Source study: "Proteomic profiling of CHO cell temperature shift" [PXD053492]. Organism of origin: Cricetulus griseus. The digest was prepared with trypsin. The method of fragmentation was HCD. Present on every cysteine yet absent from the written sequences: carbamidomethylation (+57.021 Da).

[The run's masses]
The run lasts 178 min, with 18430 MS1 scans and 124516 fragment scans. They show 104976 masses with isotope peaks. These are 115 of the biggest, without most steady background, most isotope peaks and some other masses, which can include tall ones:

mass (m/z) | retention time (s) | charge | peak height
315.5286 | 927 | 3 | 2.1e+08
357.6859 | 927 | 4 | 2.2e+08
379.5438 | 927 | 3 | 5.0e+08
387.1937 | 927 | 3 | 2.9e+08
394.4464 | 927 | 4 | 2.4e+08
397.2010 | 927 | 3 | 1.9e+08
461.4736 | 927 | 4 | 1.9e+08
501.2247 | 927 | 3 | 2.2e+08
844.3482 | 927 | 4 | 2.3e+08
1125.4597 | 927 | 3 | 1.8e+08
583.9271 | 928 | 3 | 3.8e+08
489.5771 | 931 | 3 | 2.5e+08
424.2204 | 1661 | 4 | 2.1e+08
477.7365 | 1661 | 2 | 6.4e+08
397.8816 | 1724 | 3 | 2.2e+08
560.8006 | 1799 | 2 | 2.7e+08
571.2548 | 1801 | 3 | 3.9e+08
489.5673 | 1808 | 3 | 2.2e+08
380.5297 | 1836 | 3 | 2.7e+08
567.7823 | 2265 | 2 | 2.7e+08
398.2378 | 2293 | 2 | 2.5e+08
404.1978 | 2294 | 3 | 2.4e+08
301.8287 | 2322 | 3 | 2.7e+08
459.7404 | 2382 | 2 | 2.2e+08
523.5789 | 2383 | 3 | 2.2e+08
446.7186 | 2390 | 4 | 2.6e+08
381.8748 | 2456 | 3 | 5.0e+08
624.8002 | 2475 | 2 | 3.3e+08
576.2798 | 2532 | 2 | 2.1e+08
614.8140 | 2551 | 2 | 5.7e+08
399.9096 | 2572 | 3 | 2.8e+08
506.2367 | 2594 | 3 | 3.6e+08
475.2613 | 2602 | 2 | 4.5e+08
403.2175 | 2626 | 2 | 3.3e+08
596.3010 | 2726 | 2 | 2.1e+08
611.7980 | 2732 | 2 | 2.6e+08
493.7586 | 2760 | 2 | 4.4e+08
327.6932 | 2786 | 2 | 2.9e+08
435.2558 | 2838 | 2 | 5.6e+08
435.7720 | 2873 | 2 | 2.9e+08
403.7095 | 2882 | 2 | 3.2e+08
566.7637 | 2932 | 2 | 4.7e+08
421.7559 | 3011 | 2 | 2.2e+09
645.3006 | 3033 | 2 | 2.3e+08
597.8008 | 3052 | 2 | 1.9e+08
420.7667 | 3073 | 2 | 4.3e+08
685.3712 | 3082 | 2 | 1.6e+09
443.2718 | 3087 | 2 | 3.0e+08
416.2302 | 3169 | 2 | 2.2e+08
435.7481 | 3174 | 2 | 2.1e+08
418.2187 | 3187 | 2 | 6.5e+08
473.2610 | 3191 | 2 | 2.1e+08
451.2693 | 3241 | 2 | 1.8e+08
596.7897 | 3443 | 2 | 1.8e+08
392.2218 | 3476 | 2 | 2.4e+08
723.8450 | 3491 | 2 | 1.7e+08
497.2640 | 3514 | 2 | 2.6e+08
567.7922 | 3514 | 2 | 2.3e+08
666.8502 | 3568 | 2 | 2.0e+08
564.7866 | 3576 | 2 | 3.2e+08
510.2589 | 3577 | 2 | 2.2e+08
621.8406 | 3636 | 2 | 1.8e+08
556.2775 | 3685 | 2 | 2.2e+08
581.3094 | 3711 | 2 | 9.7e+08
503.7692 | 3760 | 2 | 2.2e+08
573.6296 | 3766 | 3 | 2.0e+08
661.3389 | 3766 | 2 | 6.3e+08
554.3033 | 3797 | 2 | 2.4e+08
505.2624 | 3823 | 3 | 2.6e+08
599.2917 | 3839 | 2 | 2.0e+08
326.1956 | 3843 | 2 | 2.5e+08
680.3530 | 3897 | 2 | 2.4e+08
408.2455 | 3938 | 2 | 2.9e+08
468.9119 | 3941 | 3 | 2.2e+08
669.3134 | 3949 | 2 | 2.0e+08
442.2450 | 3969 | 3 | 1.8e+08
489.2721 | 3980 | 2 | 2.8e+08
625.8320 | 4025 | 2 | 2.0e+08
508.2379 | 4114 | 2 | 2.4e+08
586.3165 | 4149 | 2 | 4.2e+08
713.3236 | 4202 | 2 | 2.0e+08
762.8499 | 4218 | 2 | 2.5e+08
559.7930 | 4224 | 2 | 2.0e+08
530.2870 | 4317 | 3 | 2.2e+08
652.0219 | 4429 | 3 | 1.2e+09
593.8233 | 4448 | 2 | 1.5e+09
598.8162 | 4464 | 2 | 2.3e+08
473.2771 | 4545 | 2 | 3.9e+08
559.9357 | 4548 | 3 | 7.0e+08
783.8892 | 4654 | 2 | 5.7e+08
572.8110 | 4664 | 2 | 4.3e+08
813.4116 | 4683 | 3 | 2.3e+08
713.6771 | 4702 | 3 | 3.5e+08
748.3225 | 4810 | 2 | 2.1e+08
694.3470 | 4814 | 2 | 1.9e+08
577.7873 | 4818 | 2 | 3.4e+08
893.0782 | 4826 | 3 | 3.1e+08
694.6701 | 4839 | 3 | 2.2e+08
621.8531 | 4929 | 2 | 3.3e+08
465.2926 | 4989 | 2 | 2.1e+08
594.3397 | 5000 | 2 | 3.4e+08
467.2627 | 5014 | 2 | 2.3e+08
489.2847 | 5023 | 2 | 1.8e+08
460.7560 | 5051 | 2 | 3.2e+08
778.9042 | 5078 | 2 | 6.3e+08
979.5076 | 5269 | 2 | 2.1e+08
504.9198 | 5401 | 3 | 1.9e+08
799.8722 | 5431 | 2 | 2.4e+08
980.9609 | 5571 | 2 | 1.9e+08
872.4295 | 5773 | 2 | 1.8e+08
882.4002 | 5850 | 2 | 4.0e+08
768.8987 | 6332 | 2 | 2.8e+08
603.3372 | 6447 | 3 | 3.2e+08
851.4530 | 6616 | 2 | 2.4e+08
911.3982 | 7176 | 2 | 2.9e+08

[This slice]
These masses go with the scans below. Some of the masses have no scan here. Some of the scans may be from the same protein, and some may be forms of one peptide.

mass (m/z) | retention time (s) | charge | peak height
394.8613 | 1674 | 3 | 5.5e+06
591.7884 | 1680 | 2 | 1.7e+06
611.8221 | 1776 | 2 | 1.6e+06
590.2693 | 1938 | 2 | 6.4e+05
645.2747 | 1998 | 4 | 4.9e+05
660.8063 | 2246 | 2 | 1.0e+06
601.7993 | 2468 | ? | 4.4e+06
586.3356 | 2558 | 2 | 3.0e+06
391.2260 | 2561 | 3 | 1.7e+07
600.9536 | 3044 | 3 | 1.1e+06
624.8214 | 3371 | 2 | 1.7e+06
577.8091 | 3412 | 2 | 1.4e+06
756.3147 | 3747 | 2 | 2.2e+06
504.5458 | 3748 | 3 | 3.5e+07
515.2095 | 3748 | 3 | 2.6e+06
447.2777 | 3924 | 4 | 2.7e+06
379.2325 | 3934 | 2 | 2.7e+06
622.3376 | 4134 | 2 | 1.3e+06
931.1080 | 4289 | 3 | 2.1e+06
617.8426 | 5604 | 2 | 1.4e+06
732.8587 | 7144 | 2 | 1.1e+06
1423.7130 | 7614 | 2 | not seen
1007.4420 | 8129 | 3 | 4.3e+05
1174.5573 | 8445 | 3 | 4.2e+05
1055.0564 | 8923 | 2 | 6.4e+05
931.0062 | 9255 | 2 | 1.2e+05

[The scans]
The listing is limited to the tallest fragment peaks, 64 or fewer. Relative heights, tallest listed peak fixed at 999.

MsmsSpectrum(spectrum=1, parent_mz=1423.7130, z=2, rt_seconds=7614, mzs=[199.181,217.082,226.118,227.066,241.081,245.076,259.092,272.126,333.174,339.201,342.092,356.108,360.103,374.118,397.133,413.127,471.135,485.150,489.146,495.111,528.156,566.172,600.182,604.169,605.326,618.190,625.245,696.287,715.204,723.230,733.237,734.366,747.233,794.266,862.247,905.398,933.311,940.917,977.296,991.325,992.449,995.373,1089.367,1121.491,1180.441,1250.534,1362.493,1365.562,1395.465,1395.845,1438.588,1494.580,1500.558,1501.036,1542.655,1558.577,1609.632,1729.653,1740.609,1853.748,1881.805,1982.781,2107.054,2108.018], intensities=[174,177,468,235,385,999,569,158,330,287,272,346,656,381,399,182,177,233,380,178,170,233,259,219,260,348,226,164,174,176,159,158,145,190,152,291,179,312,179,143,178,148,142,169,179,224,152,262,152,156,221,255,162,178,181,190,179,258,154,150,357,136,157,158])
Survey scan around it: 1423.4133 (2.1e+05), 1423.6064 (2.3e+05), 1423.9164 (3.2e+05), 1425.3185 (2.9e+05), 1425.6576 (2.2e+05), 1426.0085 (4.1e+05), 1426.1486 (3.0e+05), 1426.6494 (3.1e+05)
Fragment ions: no assignments
Best candidate: no peptide assigned

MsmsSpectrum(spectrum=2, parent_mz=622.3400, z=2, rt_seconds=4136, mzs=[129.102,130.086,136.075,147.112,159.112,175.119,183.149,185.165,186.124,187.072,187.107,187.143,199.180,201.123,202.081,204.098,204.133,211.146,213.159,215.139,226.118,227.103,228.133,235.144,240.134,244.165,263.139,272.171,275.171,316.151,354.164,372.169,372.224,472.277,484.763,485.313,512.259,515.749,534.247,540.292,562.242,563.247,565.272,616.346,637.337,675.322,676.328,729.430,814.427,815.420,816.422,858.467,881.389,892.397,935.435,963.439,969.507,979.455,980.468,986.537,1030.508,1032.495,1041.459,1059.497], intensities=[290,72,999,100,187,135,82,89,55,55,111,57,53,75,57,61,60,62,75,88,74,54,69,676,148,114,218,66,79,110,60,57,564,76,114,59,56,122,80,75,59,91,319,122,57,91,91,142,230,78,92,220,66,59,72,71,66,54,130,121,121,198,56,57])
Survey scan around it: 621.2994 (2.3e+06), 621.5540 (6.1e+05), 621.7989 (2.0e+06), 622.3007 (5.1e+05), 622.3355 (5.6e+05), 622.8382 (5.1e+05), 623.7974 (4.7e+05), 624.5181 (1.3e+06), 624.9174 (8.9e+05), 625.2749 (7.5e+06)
Fragment ions: 129.102 (y1-H2O); 130.086 (y1-NH3); 147.112 (y1); 186.124 (y2-H2O); 187.107 (y2-NH3); 204.133 (y2); 226.118 (int PAG); 240.134 (b3-H2O); 275.171 (y3); 372.224 (y4); 484.763 (y9-H2O 2+); 485.313 (y5); 616.346 (y6); 729.430 (y7); 858.467 (y8); 969.507 (b9); 986.537 (y9)
Best candidate: GTVQEIMIPAGK [99%]
From: Far upstream element-binding protein 2 (Khsrp, A0A8C2QFZ8)

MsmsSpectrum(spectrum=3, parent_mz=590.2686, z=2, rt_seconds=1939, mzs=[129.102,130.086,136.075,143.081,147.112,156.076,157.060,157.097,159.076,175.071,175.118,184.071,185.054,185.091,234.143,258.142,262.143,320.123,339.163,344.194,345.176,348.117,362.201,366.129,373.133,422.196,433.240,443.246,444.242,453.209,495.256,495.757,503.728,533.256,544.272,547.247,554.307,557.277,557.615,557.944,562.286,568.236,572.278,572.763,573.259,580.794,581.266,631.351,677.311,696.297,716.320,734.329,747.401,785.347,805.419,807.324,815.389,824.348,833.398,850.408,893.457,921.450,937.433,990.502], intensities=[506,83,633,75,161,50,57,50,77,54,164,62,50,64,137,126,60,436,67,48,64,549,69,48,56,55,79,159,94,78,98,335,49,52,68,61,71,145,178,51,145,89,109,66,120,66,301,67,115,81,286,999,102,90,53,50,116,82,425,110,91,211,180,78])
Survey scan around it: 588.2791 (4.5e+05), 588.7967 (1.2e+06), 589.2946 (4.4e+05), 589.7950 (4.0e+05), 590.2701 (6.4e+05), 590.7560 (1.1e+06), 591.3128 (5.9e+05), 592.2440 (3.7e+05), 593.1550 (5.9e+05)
Fragment ions: 136.075 (imm. Y); 175.118 (y1); 339.163 (b3-NH3); 453.209 (y3); 568.236 (y4); 581.266 (prec-H2O 2+); 696.297 (y5); 807.324 (y6-NH3); 824.348 (y6); 937.433 (y7)
Best candidate: QNLQQDYDR [99%]
From: Lysine rich nucleolar protein 1 (A0A8C2MVE3)

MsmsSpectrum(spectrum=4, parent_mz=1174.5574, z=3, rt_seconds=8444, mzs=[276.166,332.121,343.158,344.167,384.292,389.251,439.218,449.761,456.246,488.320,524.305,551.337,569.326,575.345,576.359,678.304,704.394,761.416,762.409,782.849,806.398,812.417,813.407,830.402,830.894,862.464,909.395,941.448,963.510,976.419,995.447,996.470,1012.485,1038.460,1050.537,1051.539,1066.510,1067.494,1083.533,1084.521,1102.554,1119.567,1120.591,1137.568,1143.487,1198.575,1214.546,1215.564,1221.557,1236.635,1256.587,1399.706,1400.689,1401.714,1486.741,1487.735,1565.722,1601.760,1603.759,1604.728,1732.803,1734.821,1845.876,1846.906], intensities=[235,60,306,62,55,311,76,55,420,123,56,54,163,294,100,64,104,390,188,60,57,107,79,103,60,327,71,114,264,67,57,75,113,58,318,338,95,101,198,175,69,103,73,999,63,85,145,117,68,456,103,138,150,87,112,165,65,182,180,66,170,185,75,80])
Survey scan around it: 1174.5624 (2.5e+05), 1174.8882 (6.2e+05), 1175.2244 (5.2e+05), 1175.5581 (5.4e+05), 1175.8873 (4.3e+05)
Fragment ions: 276.166 (y2); 343.158 (b3); 389.251 (y3); 439.218 (b4-NH3); 456.246 (b4); 488.320 (y4); 569.326 (b5); 575.345 (y5); 704.394 (y6); 761.416 (y7); 812.417 (b7); 862.464 (y8); 941.448 (b8); 963.510 (y9); 1012.485 (b9); 1050.537 (y10); 1051.539 (y10 isotope); 1066.510 (b10-NH3); 1083.533 (b10); 1119.567 (y11-H2O); 1137.568 (y11); 1236.635 (y12); 1399.706 (y13); 1486.741 (y14); 1487.735 (y14 isotope); 1601.760 (y15); 1732.803 (y16); 1845.876 (y17)
Best candidate: NVELINEEAAMFDSLLMDSYVSSTTGESVITR [99%]
From: Importin subunit alpha (Kpna6, G3H951)

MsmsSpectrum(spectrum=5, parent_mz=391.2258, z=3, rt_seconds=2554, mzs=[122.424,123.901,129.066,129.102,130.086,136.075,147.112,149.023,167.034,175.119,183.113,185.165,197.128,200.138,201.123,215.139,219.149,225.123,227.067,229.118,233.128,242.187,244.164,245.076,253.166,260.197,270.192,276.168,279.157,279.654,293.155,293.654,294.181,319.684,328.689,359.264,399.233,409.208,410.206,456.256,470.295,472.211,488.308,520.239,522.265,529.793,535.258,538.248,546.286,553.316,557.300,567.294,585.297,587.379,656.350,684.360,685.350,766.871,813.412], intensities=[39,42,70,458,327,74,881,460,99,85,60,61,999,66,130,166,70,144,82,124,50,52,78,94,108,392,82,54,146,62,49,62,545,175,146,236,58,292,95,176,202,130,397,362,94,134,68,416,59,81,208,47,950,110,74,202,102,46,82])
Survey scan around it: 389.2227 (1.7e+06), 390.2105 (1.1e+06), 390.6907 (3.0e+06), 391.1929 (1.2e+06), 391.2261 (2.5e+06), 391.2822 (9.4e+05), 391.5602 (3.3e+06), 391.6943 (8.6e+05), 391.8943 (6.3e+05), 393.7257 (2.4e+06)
Fragment ions: 129.102 (y1-H2O); 130.086 (y1-NH3); 147.112 (y1); 242.187 (y2-H2O); 253.166 (b2-NH3); 260.197 (y2); 270.192 (b2); 293.155 (b5 2+); 359.264 (y3); 399.233 (b3); 456.256 (b4); 470.295 (y4-H2O); 472.211 (int REGE); 488.308 (y4); 529.793 (y9 2+); 557.300 (a5); 567.294 (b5-H2O); 585.297 (b5); 587.379 (y5); 684.360 (b6); 813.412 (b7)
Best candidate: IREGEVEVLK [99%]
From: Caveolae associated 1 (Cavin1, G3HLX0)

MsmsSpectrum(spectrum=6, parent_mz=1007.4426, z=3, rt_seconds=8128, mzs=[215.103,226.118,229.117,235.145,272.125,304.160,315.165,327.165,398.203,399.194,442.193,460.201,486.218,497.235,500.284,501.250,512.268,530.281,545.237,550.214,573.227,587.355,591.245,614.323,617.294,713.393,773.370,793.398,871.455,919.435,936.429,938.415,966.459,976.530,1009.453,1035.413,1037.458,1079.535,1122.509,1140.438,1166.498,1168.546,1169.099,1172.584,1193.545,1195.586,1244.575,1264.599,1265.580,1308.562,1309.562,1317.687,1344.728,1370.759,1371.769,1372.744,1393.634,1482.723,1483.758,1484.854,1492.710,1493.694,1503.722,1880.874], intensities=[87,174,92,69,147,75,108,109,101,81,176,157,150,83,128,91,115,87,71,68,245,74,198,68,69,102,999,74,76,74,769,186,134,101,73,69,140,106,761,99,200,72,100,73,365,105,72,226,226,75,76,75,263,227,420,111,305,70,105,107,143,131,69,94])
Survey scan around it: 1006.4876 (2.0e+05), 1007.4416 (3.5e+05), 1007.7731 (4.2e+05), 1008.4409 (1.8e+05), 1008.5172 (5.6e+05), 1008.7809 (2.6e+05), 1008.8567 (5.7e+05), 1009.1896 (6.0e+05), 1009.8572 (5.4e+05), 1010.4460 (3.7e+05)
Fragment ions: 215.103 (b2); 226.118 (int PQ); 229.117 (int VE); 272.125 (int EAA); 304.160 (y2); 442.193 (b5-H2O); 460.201 (b5); 550.214 (int PDSYS); 573.227 (b6-H2O); 591.245 (b6); 617.294 (int PQYVE); 773.370 (y5); 936.429 (y6); 1035.413 (b10-H2O); 1122.509 (y7); 1140.438 (b11); 1193.545 (y8); 1264.599 (y9); 1393.634 (y10); 1492.710 (y11); 1880.874 (y14)
Best candidate: DVSGTMPDSYSPQYVEAAWYPWWER [99%]
From: U6 snRNA-associated Sm-like protein LSm2 (H671_1g2778, A0A061IM03)

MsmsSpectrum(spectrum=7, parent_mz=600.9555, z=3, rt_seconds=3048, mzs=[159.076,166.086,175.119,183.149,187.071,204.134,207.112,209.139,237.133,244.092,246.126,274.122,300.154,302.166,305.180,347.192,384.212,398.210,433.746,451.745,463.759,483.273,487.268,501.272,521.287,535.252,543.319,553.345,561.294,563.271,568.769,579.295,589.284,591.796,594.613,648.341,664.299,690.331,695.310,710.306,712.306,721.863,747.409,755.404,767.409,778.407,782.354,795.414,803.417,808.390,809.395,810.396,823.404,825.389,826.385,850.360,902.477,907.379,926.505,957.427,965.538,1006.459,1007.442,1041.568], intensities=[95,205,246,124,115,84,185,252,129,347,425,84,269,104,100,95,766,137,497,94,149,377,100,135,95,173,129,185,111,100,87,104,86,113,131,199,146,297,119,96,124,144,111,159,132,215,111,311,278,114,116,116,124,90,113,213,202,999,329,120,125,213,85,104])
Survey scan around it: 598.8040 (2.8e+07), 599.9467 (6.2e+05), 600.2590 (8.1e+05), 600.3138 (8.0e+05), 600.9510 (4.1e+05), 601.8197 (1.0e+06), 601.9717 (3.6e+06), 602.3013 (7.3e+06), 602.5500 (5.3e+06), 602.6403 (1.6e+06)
Fragment ions: 244.092 (int GGE); 347.192 (y3); 398.210 (b6 2+); 483.273 (b4-H2O); 501.272 (b4); 535.252 (y5); 648.341 (b5); 664.299 (y6); 795.414 (b6); 850.360 (y8); 907.379 (y9); 1006.459 (y10)
Best candidate: RKTDFFVGGEEGMAEK [99%]
From: Nuclear migration protein nudC (Nudc, A0A061IEW1)

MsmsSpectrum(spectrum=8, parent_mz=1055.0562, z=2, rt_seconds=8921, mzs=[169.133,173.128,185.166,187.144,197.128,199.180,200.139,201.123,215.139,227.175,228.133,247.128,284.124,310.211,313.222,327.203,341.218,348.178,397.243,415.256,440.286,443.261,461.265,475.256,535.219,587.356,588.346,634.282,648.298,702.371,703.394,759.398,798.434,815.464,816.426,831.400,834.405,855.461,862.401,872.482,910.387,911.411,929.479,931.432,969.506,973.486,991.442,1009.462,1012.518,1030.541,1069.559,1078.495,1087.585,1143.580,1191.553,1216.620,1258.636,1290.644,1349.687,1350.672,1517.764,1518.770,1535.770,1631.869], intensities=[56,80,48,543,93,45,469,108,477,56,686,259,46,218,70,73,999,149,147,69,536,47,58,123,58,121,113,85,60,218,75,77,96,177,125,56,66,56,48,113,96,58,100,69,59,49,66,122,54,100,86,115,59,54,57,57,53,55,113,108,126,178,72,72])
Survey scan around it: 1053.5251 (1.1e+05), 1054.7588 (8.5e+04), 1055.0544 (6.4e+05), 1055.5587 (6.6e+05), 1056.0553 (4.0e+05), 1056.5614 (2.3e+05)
Fragment ions: 228.133 (int LGG); 247.128 (y2); 327.203 (b3); 348.178 (y3); 415.256 (int SILT); 440.286 (b4); 461.265 (y4); 587.356 (b5); 702.371 (b6); 798.434 (b7-NH3); 815.464 (b7); 855.461 (b8-NH3); 872.482 (b8); 969.506 (b10-NH3); 1069.559 (b11-H2O); 1087.585 (b11); 1216.620 (b12-H2O); 1349.687 (b13); 1517.764 (b15-H2O); 1518.770 (b15-NH3); 1535.770 (b15)
Best candidate: NVLIFDLGGGTFDVSILTID [99%]
From: U6 snRNA-associated Sm-like protein LSm2 (H671_1g2778, A0A061IM03)

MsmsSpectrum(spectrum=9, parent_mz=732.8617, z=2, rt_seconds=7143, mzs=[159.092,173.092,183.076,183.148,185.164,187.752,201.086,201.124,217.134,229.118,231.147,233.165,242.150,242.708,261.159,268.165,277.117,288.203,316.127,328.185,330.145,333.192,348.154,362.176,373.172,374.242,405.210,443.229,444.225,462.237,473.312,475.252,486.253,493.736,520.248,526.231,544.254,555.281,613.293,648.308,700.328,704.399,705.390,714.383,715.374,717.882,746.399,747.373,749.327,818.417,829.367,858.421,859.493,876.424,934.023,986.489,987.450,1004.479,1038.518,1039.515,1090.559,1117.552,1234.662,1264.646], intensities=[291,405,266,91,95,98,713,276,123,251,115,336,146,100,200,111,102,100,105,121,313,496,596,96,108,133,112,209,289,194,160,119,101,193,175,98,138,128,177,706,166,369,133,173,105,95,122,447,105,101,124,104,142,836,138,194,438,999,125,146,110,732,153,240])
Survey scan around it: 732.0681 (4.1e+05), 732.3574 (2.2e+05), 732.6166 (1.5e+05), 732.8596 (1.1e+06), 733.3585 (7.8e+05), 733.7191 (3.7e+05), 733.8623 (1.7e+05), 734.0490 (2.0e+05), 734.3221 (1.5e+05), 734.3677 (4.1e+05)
Fragment ions: 159.092 (imm. W); 173.092 (a2); 183.076 (b2-H2O); 201.086 (b2); 201.124 (int EV-CO); 229.118 (int EV); 233.165 (int FL-CO); 242.150 (int LQ); 261.159 (int FL); 316.127 (int WE); 330.145 (b3-H2O); 333.192 (y2); 348.154 (b3); 443.229 (b4-H2O); 444.225 (y3-H2O); 462.237 (y3); 493.736 (y7-H2O 2+); 648.308 (y4); 700.328 (b6-H2O); 747.373 (y5); 858.421 (y6-H2O); 876.424 (y6); 986.489 (y7-H2O); 987.450 (y7-NH3); 1004.479 (y7); 1117.552 (y8); 1264.646 (y9)
Best candidate: EAFLQEVWEWK [99%]
From: U6 snRNA-associated Sm-like protein LSm2 (H671_1g2778, A0A061IM03)

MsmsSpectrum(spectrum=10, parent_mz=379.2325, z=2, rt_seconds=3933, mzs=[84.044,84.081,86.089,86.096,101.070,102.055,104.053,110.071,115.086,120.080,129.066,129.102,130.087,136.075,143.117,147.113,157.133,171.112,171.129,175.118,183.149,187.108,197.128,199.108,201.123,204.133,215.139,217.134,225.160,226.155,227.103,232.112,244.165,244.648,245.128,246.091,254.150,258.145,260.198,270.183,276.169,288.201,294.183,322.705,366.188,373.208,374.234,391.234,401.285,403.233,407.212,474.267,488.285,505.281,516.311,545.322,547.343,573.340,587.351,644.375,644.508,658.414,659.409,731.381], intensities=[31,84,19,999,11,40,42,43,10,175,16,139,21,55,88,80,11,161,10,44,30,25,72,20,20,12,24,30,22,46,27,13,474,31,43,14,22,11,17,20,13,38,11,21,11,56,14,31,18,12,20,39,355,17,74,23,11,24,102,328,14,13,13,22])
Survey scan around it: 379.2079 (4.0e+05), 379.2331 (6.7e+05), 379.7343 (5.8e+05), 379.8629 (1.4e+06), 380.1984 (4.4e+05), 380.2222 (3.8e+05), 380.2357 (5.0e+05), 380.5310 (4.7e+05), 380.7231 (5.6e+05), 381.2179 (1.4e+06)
Fragment ions: 84.081 (imm. K-NH3); 86.096 (imm. L/I); 120.080 (imm. F); 129.102 (y1-H2O); 130.087 (y1-NH3); 143.117 (a2); 147.113 (y1); 171.112 (b2); 197.128 (int VP); 217.134 (int PF-CO); 226.155 (y2-H2O); 244.165 (y2); 244.648 (y4 2+); 245.128 (int PF); 254.150 (int GVP); 270.183 (b3); 294.183 (y5 2+); 391.234 (y3); 488.285 (y4); 587.351 (y5); 644.375 (y6)
Best candidate: IGVPFPK [99%]
From: Mps one binder kinase activator-like 1B-like protein (H671_8g19566, A0A061HWR2)

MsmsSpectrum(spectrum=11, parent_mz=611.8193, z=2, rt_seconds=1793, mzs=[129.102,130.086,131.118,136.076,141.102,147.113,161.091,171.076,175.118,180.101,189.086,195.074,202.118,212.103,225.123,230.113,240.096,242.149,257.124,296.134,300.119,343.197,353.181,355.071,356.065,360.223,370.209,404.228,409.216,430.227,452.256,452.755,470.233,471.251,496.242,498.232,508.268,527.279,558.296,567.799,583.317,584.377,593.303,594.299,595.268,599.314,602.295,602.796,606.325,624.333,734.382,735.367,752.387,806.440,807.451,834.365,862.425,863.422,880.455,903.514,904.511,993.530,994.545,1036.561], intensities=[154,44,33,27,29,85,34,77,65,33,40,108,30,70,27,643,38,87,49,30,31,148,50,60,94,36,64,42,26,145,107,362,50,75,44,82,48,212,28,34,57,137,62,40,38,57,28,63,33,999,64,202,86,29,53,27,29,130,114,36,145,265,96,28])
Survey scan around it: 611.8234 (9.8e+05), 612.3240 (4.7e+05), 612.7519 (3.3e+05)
Fragment ions: 129.102 (y1-H2O); 130.086 (y1-NH3); 147.113 (y1); 202.118 (a2); 212.103 (b2-H2O); 230.113 (b2); 242.149 (int QL); 257.124 (int QQ); 343.197 (b3); 370.209 (int QLQ); 430.227 (y4); 471.251 (b4); 527.279 (y5); 599.314 (b5); 606.325 (y6-H2O); 624.333 (y6); 734.382 (y7-H2O); 735.367 (y7-NH3); 752.387 (y7); 862.425 (y8-H2O); 863.422 (y8-NH3); 880.455 (y8); 993.530 (y9)
Best candidate: TQLQQPPPGEK [99%]
From: U6 snRNA-associated Sm-like protein LSm2 (H671_1g2778, A0A061IM03)

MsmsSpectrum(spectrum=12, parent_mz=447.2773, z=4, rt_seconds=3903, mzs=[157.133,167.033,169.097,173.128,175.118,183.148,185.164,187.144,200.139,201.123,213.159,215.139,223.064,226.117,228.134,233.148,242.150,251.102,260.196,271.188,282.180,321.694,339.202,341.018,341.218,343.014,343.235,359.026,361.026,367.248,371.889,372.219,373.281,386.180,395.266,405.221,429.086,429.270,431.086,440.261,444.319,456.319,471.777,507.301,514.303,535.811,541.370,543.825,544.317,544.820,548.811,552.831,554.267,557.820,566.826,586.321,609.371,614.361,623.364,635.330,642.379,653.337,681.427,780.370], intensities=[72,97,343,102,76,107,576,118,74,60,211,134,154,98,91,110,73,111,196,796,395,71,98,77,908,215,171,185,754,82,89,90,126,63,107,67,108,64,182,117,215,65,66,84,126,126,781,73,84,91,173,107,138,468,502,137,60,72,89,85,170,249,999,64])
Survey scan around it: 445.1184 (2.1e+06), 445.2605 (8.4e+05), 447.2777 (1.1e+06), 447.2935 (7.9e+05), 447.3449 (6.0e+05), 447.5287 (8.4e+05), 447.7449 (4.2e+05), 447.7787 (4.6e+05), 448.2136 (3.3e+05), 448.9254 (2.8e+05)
Fragment ions: 175.118 (b3-H2O 2+); 183.148 (a2); 187.144 (y3 2+); 260.196 (y2); 271.188 (y5 2+); 282.180 (int IPA); 367.248 (b3); 373.281 (y3); 395.266 (int IPAI); 444.319 (y4); 514.303 (b10-H2O 2+); 541.370 (y5); 557.820 (b11-H2O 2+); 566.826 (b11 2+); 614.361 (b12-H2O 2+); 623.364 (b12 2+)
Best candidate: PIRPKPPSATSIPAILK [85%]; alternatively something unlisted [15%]
From: Pre-mRNA-processing factor 19 (Prpf19, A0A8C2LD13)

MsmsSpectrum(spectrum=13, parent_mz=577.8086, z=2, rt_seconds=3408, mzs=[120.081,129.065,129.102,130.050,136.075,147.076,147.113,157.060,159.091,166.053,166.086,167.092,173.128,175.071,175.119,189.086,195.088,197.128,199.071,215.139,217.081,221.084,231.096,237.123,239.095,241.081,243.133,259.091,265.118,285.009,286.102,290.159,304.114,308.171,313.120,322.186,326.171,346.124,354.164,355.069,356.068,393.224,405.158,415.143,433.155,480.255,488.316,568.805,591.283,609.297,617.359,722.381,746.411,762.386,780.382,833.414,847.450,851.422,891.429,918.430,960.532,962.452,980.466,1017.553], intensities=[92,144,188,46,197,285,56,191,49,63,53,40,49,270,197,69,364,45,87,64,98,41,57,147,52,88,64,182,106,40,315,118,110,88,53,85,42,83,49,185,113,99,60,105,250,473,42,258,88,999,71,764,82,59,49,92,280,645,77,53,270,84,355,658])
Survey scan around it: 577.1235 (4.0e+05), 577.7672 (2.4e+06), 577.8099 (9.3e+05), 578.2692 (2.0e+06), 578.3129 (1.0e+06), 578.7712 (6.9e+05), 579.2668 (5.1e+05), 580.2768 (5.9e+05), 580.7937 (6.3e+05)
Fragment ions: 167.092 (a2); 175.119 (y1); 195.088 (b2); 290.159 (b3-H2O); 308.171 (b3); 488.316 (y4); 568.805 (prec-H2O 2+); 617.359 (y5); 780.382 (b7); 847.450 (y7); 960.532 (y8); 1017.553 (y9)
Best candidate: HGLTEELLSR [99%]
From: E3 ubiquitin-protein ligase (A0A8C2N3Y1)
Likely co-fragmented peptide: SSEEIESAFR, charge 2, m/z 577.77; its peaks: 175.071 (b2); 304.114 (b3); 322.186 (y2); 393.224 (y3); 433.155 (b4); 480.255 (y4); 609.297 (y5); 722.381 (y6); 851.422 (y7); 980.466 (y8)

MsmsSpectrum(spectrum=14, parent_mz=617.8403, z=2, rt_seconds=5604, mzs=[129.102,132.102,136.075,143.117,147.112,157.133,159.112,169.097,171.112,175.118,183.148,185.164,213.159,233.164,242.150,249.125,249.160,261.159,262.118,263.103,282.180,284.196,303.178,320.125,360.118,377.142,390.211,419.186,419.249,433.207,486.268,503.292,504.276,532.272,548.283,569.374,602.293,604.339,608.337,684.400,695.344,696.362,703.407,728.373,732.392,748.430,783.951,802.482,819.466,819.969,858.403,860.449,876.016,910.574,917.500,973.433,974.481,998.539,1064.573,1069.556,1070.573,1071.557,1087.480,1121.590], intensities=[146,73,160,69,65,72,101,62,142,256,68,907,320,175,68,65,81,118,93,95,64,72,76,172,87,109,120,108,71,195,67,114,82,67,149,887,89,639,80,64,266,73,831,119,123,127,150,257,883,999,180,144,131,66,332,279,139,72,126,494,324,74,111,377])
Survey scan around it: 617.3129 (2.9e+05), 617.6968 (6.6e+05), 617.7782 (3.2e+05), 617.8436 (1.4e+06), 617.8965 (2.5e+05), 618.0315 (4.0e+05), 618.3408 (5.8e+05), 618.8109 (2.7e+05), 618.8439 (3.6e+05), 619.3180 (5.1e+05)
Fragment ions: 143.117 (a2); 171.112 (b2); 175.118 (y1); 303.178 (y3); 320.125 (int GFD); 390.211 (y4); 433.207 (b4); 486.268 (y5-NH3); 503.292 (y5); 532.272 (b5); 604.339 (y6); 703.407 (y7); 732.392 (b7); 802.482 (y8); 917.500 (y9); 1064.573 (y10); 1121.590 (y11)
Best candidate: IGFDVVTLSGAR [99%]
From: Nucleoside-triphosphatase C1orf57 (Ntpcr, G3GWZ6)
Likely co-fragmented peptide: FNDYFEFPR, charge 2, m/z 617.78; its peaks: 262.118 (b2); 377.142 (b3); 548.283 (y4); 695.344 (y5); 973.433 (y7); 1087.480 (y8)

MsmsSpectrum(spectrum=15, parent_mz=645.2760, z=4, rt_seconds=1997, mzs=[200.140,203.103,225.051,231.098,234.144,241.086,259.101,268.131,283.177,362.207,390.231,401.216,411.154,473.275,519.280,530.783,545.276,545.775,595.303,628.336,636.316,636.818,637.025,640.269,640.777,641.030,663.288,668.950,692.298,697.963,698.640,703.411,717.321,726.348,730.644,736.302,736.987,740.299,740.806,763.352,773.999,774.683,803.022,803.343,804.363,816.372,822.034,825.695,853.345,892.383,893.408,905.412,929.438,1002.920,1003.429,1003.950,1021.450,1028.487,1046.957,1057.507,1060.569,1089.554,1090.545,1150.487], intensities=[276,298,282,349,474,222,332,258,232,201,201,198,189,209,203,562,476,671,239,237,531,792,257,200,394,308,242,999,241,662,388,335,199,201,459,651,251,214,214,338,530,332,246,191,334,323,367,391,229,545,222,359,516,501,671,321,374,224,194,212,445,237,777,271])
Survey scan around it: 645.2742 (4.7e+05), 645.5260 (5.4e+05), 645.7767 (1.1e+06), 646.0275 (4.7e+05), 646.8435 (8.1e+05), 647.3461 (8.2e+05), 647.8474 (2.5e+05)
Fragment ions: 259.101 (b3); 283.177 (int PGK); 390.231 (y3); 519.280 (y4); 640.269 (y10 2+); 640.777 (prec-H2O 4+); 641.030 (prec-NH3 4+); 668.950 (y17 3+); 697.963 (y18 3+); 736.302 (y19 3+); 740.299 (y12 2+); 740.806 (y12 2+ isotope); 763.352 (y6); 773.999 (y20 3+); 803.022 (y21 3+); 822.034 (y22 3+); 853.345 (y14-NH3 2+); 892.383 (y7); 1002.920 (y17 2+); 1003.429 (y8-H2O); 1021.450 (y8); 1150.487 (y9)
Best candidate: NGSLDSPGKQDAEEEEEEDEKDK [99%]
From: Nuclear migration protein nudC (Nudc, A0A061IEW1)

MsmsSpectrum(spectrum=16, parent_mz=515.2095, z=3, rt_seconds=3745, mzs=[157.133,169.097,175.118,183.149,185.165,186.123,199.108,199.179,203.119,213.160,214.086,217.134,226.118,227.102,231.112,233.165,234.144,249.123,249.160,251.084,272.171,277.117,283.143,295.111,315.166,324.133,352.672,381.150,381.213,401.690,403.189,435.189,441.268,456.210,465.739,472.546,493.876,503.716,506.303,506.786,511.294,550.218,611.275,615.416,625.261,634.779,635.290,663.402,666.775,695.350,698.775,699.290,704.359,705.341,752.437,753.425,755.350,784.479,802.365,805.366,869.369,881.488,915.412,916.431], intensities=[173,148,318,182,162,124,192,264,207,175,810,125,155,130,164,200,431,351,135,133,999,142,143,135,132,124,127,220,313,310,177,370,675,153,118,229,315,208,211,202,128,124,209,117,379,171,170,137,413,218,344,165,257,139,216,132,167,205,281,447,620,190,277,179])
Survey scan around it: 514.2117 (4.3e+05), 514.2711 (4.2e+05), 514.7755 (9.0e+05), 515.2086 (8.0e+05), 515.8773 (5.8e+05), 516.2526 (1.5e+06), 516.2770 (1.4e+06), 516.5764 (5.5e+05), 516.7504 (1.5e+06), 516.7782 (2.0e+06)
Fragment ions: 231.112 (b2-CH4SO); 234.144 (y2); 295.111 (b2); 381.213 (y3); 403.189 (y7-CH4SO 2+); 435.189 (y7 2+); 493.876 (prec-CH4SO 3+); 503.716 (y8 2+); 625.261 (y10 2+); 666.775 (y11-CH4SO 2+); 698.775 (y11 2+); 805.366 (y7-CH4SO); 869.369 (y7)
Best candidate: FM[+15.9949]DQHPEM[+15.9949]DFSK [99%]
From: Nuclear migration protein nudC (Nudc, A0A061IEW1)

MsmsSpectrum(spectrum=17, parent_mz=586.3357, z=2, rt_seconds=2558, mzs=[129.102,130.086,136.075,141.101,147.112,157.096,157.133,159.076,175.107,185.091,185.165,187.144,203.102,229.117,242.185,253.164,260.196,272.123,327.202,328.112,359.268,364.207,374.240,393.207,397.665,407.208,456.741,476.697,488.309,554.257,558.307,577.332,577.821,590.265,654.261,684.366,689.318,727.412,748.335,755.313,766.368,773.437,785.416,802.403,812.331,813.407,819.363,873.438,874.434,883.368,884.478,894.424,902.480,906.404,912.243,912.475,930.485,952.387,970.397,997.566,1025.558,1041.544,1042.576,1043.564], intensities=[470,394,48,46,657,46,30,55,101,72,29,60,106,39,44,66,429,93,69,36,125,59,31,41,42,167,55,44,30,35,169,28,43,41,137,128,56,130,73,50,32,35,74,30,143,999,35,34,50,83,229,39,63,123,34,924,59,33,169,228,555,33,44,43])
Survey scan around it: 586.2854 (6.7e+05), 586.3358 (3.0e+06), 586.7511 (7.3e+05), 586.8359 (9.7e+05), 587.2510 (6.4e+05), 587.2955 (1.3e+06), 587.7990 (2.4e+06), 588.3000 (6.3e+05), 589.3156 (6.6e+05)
Same neutral mass as scan 5, in a different charge state and at about the same time. Shared peaks include scan 5's b6, b7, y1, y2, y3 and y4.
Fragment ions: 129.102 (y1-H2O); 130.086 (y1-NH3); 147.112 (y1); 229.117 (int EV); 242.185 (y2-H2O); 253.164 (b2-NH3); 260.196 (y2); 359.268 (y3); 407.208 (b7 2+); 456.741 (b8 2+); 488.309 (y4); 577.332 (prec-H2O 2+); 577.821 (prec-NH3 2+); 684.366 (b6); 773.437 (y7); 785.416 (a7); 813.407 (b7); 884.478 (a8); 902.480 (y8); 912.475 (b8); 997.566 (a9); 1025.558 (b9); 1041.544 (y9-NH3)
Best candidate: IREGEVEVLK [99%]
From: Caveolae associated 1 (Cavin1, G3HLX0)

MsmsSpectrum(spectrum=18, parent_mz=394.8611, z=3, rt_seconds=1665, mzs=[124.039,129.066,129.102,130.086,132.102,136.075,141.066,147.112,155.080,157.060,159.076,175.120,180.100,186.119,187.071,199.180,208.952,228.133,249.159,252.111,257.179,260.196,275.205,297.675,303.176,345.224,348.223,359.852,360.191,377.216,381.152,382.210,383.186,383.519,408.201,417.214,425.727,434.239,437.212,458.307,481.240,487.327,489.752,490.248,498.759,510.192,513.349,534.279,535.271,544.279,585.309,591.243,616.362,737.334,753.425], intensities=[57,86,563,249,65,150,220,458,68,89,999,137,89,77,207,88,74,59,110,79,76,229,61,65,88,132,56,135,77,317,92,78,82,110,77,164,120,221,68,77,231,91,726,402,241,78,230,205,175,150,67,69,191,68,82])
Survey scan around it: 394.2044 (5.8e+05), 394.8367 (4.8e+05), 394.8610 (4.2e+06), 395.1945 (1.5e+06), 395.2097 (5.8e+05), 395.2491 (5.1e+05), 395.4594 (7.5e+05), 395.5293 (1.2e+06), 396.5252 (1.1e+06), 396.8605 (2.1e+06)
Fragment ions: 129.102 (y1-H2O); 130.086 (y1-NH3); 147.112 (y1); 159.076 (a2); 186.119 (y3-NH3 2+); 187.071 (b2); 228.133 (int VQ); 252.111 (int NH); 260.196 (y2); 377.216 (y6 2+); 381.152 (int ENH); 425.727 (y7-NH3 2+); 434.239 (y7 2+); 487.327 (y4); 489.752 (y8-H2O 2+); 490.248 (y8-NH3 2+); 498.759 (y8 2+); 510.192 (int ENHE); 534.279 (y9 2+); 616.362 (y5); 753.425 (y6)
Best candidate: DAENHEVQLK [99%]
From: Nuclear migration protein nudC (Nudc, A0A061IEW1)

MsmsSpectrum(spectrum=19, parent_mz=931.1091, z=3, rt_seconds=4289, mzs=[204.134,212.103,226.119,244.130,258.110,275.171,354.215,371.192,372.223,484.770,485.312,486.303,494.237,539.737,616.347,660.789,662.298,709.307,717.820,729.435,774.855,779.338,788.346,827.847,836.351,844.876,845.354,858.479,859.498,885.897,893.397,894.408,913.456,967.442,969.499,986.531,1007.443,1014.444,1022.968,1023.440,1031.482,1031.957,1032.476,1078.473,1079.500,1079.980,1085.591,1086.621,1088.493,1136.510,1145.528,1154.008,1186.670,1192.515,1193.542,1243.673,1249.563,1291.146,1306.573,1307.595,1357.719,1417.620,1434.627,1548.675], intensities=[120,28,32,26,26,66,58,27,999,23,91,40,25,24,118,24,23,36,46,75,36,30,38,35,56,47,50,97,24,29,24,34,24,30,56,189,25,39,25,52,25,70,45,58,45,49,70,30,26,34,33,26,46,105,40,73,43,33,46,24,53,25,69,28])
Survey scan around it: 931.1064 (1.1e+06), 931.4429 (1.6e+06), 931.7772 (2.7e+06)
Relative to scan 2, this peptide measures about 1547.64 Da heavier. Recurring here: that scan's y2, y3, y4, y5, y6, y7, y8 and y9.
Fragment ions: 204.134 (y2); 212.103 (b3); 226.119 (int PAG); 258.110 (int QE); 275.171 (y3); 354.215 (y4-H2O); 371.192 (int QEI); 372.223 (y4); 484.770 (y9-H2O 2+); 485.312 (y5); 494.237 (b6); 539.737 (b11 2+); 616.347 (y6); 709.307 (b15-NH3 2+); 717.820 (b15 2+); 729.435 (y7); 844.876 (b18-H2O 2+); 845.354 (b18-NH3 2+); 858.479 (y8); 893.397 (b9); 894.408 (b19-H2O 2+); 967.442 (b20 2+); 969.499 (y9-NH3); 986.531 (y9); 1007.443 (b10); 1023.440 (b21-NH3 2+); 1031.957 (b21 2+); 1078.473 (b11); 1079.500 (b22-H2O 2+); 1079.980 (b22-NH3 2+); 1085.591 (y10); 1088.493 (b22 2+); 1154.008 (b23 2+); 1186.670 (y11); 1192.515 (b12); 1243.673 (y12); 1306.573 (b14); 1357.719 (y13); 1434.627 (b15); 1548.675 (b16)
Best candidate: GGPPGQFHDNANGGQNGTVQEIMIPAGK [99%]
From: Far upstream element-binding protein 2 (Khsrp, A0A8C2QFZ8)

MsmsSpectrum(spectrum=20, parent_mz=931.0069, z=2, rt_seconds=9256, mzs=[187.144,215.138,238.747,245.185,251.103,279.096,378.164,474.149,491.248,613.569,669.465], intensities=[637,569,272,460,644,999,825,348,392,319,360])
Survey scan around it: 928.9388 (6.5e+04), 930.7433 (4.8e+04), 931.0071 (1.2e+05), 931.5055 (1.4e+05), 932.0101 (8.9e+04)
Fragment ions: 187.144 (int LT-CO); 215.138 (int LT); 245.185 (y2); 251.103 (a2); 279.096 (b2); 378.164 (b3); 491.248 (b4)
Best candidate: DYVLNCSILNPLLTLL [90%]
From: Importin subunit alpha (Kpna6, G3H951)

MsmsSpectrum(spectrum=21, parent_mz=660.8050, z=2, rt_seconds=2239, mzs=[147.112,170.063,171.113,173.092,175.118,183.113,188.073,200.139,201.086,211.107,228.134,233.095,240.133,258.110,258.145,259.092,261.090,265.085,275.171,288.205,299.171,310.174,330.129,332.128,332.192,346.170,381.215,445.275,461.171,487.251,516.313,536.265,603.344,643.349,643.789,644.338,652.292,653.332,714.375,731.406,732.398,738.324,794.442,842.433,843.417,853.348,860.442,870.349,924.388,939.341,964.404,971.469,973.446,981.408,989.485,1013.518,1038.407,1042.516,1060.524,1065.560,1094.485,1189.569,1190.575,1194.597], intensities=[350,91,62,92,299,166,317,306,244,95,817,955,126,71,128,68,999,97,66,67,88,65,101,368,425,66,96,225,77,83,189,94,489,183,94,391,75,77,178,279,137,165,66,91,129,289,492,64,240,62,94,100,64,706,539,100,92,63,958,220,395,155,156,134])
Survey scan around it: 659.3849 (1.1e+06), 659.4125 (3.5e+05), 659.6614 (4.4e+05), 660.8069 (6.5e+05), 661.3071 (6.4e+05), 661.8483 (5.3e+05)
Fragment ions: 147.112 (y1); 171.113 (int LG); 173.092 (int EA-CO); 201.086 (int EA); 233.095 (a2); 258.110 (int EQ); 258.145 (y2-NH3); 259.092 (int EE); 261.090 (b2); 275.171 (y2); 299.171 (int LGQ); 330.129 (int EAE); 332.128 (b3); 332.192 (y3); 445.275 (y4); 461.171 (b4); 516.313 (y5); 603.344 (y6); 652.292 (prec-NH3 2+); 714.375 (y7-NH3); 731.406 (y7); 842.433 (y8-H2O); 843.417 (y8-NH3); 860.442 (y8); 971.469 (y9-H2O); 989.485 (y9); 1042.516 (y10-H2O); 1060.524 (y10); 1189.569 (y11); 1190.575 (y11 isotope)
Best candidate: MEAEEQSALGQK [99%]
From: Lysine rich nucleolar protein 1 (A0A8C2MVE3)
Likely co-fragmented peptide: LNLGADSDSSSQK, charge 2, m/z 661.31; its peaks: 228.134 (b2); 536.265 (y5); 738.324 (y7); 853.348 (y8); 924.388 (y9); 981.408 (y10)

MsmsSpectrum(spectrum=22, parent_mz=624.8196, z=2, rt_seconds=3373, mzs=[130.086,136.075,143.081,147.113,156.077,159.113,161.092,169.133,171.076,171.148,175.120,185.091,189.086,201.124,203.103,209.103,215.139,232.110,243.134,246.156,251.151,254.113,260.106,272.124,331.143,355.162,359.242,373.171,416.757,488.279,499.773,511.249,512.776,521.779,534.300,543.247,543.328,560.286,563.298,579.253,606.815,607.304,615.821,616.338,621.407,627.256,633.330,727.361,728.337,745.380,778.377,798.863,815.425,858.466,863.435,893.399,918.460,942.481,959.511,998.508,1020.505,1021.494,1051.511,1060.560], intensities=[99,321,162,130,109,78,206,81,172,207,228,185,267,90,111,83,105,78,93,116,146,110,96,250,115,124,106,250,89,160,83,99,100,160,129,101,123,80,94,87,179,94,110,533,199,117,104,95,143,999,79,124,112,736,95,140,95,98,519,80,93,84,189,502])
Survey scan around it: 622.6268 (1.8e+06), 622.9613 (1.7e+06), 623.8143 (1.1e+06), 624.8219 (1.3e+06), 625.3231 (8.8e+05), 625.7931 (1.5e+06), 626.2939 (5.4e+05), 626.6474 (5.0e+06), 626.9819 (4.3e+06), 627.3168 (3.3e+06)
Fragment ions: 161.092 (a2); 171.076 (b2-H2O); 175.120 (y1); 185.091 (int TT-H2O); 189.086 (b2); 203.103 (int TT); 215.139 (int TL); 243.134 (int LE); 246.156 (y2); 272.124 (b3-H2O); 359.242 (y3); 373.171 (b4-H2O); 488.279 (y4); 521.779 (y9-H2O 2+); 615.821 (prec-H2O 2+); 616.338 (y5); 745.380 (y6); 858.466 (y7); 942.481 (y8-NH3); 959.511 (y8); 1060.560 (y9)
Best candidate: STTTLEQEIAR [99%]
From: DnaJ homolog subfamily C member 17 (Dnajc17, G3HYR8)

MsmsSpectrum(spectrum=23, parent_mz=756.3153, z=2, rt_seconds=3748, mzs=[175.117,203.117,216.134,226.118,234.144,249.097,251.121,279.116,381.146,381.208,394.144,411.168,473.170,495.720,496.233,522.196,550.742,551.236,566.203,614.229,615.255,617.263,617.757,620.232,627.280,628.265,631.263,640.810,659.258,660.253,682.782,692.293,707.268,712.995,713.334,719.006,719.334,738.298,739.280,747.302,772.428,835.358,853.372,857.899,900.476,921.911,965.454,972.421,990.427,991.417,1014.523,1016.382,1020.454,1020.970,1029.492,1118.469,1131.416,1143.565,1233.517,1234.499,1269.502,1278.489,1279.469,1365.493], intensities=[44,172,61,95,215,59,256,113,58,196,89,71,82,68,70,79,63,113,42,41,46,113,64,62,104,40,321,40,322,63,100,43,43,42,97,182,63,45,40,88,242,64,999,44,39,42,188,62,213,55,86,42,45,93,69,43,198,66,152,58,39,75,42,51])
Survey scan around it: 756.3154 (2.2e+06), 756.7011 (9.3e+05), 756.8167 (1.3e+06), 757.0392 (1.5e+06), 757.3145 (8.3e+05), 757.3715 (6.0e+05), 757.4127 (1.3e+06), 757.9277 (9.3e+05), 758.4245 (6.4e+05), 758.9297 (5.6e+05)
Relative to scan 16, the neutral mass is about 31.99 Da lighter. Recurring here: scan 16's y2 and y3. Shifted by that mass, divided by the ion's charge: that scan's y11 2+ to 682.782.
Fragment ions: 216.134 (y2-H2O); 234.144 (y2); 251.121 (a2); 279.116 (b2); 381.208 (y3); 394.144 (b3); 473.170 (int PEMD); 495.720 (y8 2+); 496.233 (y4); 522.196 (b4); 550.742 (y9-H2O 2+); 551.236 (y9-NH3 2+); 617.263 (y10 2+); 627.280 (y5); 631.263 (a5); 659.258 (b5); 682.782 (y11 2+); 707.268 (int PEMDFS); 738.298 (b6-H2O); 739.280 (b6-NH3); 747.302 (prec-H2O 2+); 835.358 (y7-H2O); 853.372 (y7); 972.421 (y8-H2O); 990.427 (y8); 1131.416 (b9); 1233.517 (y10); 1278.489 (b10)
Best candidate: FMDQHPEMDFSK [99%]
From: Nuclear migration protein nudC (Nudc, A0A061IEW1)

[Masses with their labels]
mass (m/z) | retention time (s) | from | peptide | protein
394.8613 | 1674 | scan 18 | DAENHEVQLK | Nudc
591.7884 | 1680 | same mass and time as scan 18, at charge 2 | DAENHEVQLK | Nudc
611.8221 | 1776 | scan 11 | TQLQQPPPGEK | U6 snRNA-associated Sm-like protein LSm2 (A0A061IM03)
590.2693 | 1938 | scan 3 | QNLQQDYDR | Lysine rich nucleolar protein 1 (A0A8C2MVE3)
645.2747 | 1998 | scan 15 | NGSLDSPGKQDAEEEEEEDEKDK | Nudc
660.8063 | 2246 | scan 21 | MEAEEQSALGQK | Lysine rich nucleolar protein 1 (A0A8C2MVE3)
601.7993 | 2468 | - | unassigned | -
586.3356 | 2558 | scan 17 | IREGEVEVLK | Cavin1
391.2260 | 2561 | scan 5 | IREGEVEVLK | Cavin1
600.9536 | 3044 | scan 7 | RKTDFFVGGEEGMAEK | Nudc
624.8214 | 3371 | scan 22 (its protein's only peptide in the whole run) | STTTLEQEIAR | Dnajc17 (rests on one peptide)
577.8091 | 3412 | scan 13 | HGLTEELLSR | E3 ubiquitin-protein ligase (A0A8C2N3Y1)
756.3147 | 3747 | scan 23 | FMDQHPEMDFSK | Nudc
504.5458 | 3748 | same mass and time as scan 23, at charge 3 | FMDQHPEMDFSK | Nudc
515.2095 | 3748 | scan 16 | FM[+15.9949]DQHPEM[+15.9949]DFSK | Nudc
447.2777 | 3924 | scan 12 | PIRPKPPSATSIPAILK | Prpf19
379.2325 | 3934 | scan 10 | IGVPFPK | Mps one binder kinase activator-like 1B-like protein (A0A061HWR2)
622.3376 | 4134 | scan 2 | GTVQEIMIPAGK | Khsrp
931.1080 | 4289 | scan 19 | GGPPGQFHDNANGGQNGTVQEIMIPAGK | Khsrp
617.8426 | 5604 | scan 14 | IGFDVVTLSGAR | Ntpcr
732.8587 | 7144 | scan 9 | EAFLQEVWEWK | U6 snRNA-associated Sm-like protein LSm2 (A0A061IM03)
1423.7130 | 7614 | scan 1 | unassigned | -
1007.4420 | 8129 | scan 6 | DVSGTMPDSYSPQYVEAAWYPWWER | U6 snRNA-associated Sm-like protein LSm2 (A0A061IM03)
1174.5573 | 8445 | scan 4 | NVELINEEAAMFDSLLMDSYVSSTTGESVITR | Kpna6
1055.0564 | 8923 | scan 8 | NVLIFDLGGGTFDVSILTID | U6 snRNA-associated Sm-like protein LSm2 (A0A061IM03)
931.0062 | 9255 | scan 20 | DYVLNCSILNPLLTLL | Kpna6

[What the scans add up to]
- Scans 2 and 19: 2 peptides of Far upstream element-binding protein 2 (Khsrp, A0A8C2QFZ8). These scans cover residues 218-245 of its 721 residues.
- Scans 3 and 21: 2 peptides of Lysine rich nucleolar protein 1 (A0A8C2MVE3). These scans cover residues 246-257 and 473-481 of its 517 residues.
- Scans 4 and 20: 2 peptides of Importin subunit alpha (Kpna6, G3H951). These scans cover residues 52-83 and 203-218 of its 536 residues.
- Scans 6, 8, 9 and 11: 4 peptides of U6 snRNA-associated Sm-like protein LSm2 (H671_1g2778, A0A061IM03). These scans cover residues 196-215, 477-487, 515-539 and 634-644 of its 2389 residues.
- Scans 7, 15, 16, 18 and 23: 4 peptides of Nuclear migration protein nudC (Nudc, A0A061IEW1). These scans cover residues 38-53, 124-156 and 316-327 of its 331 residues.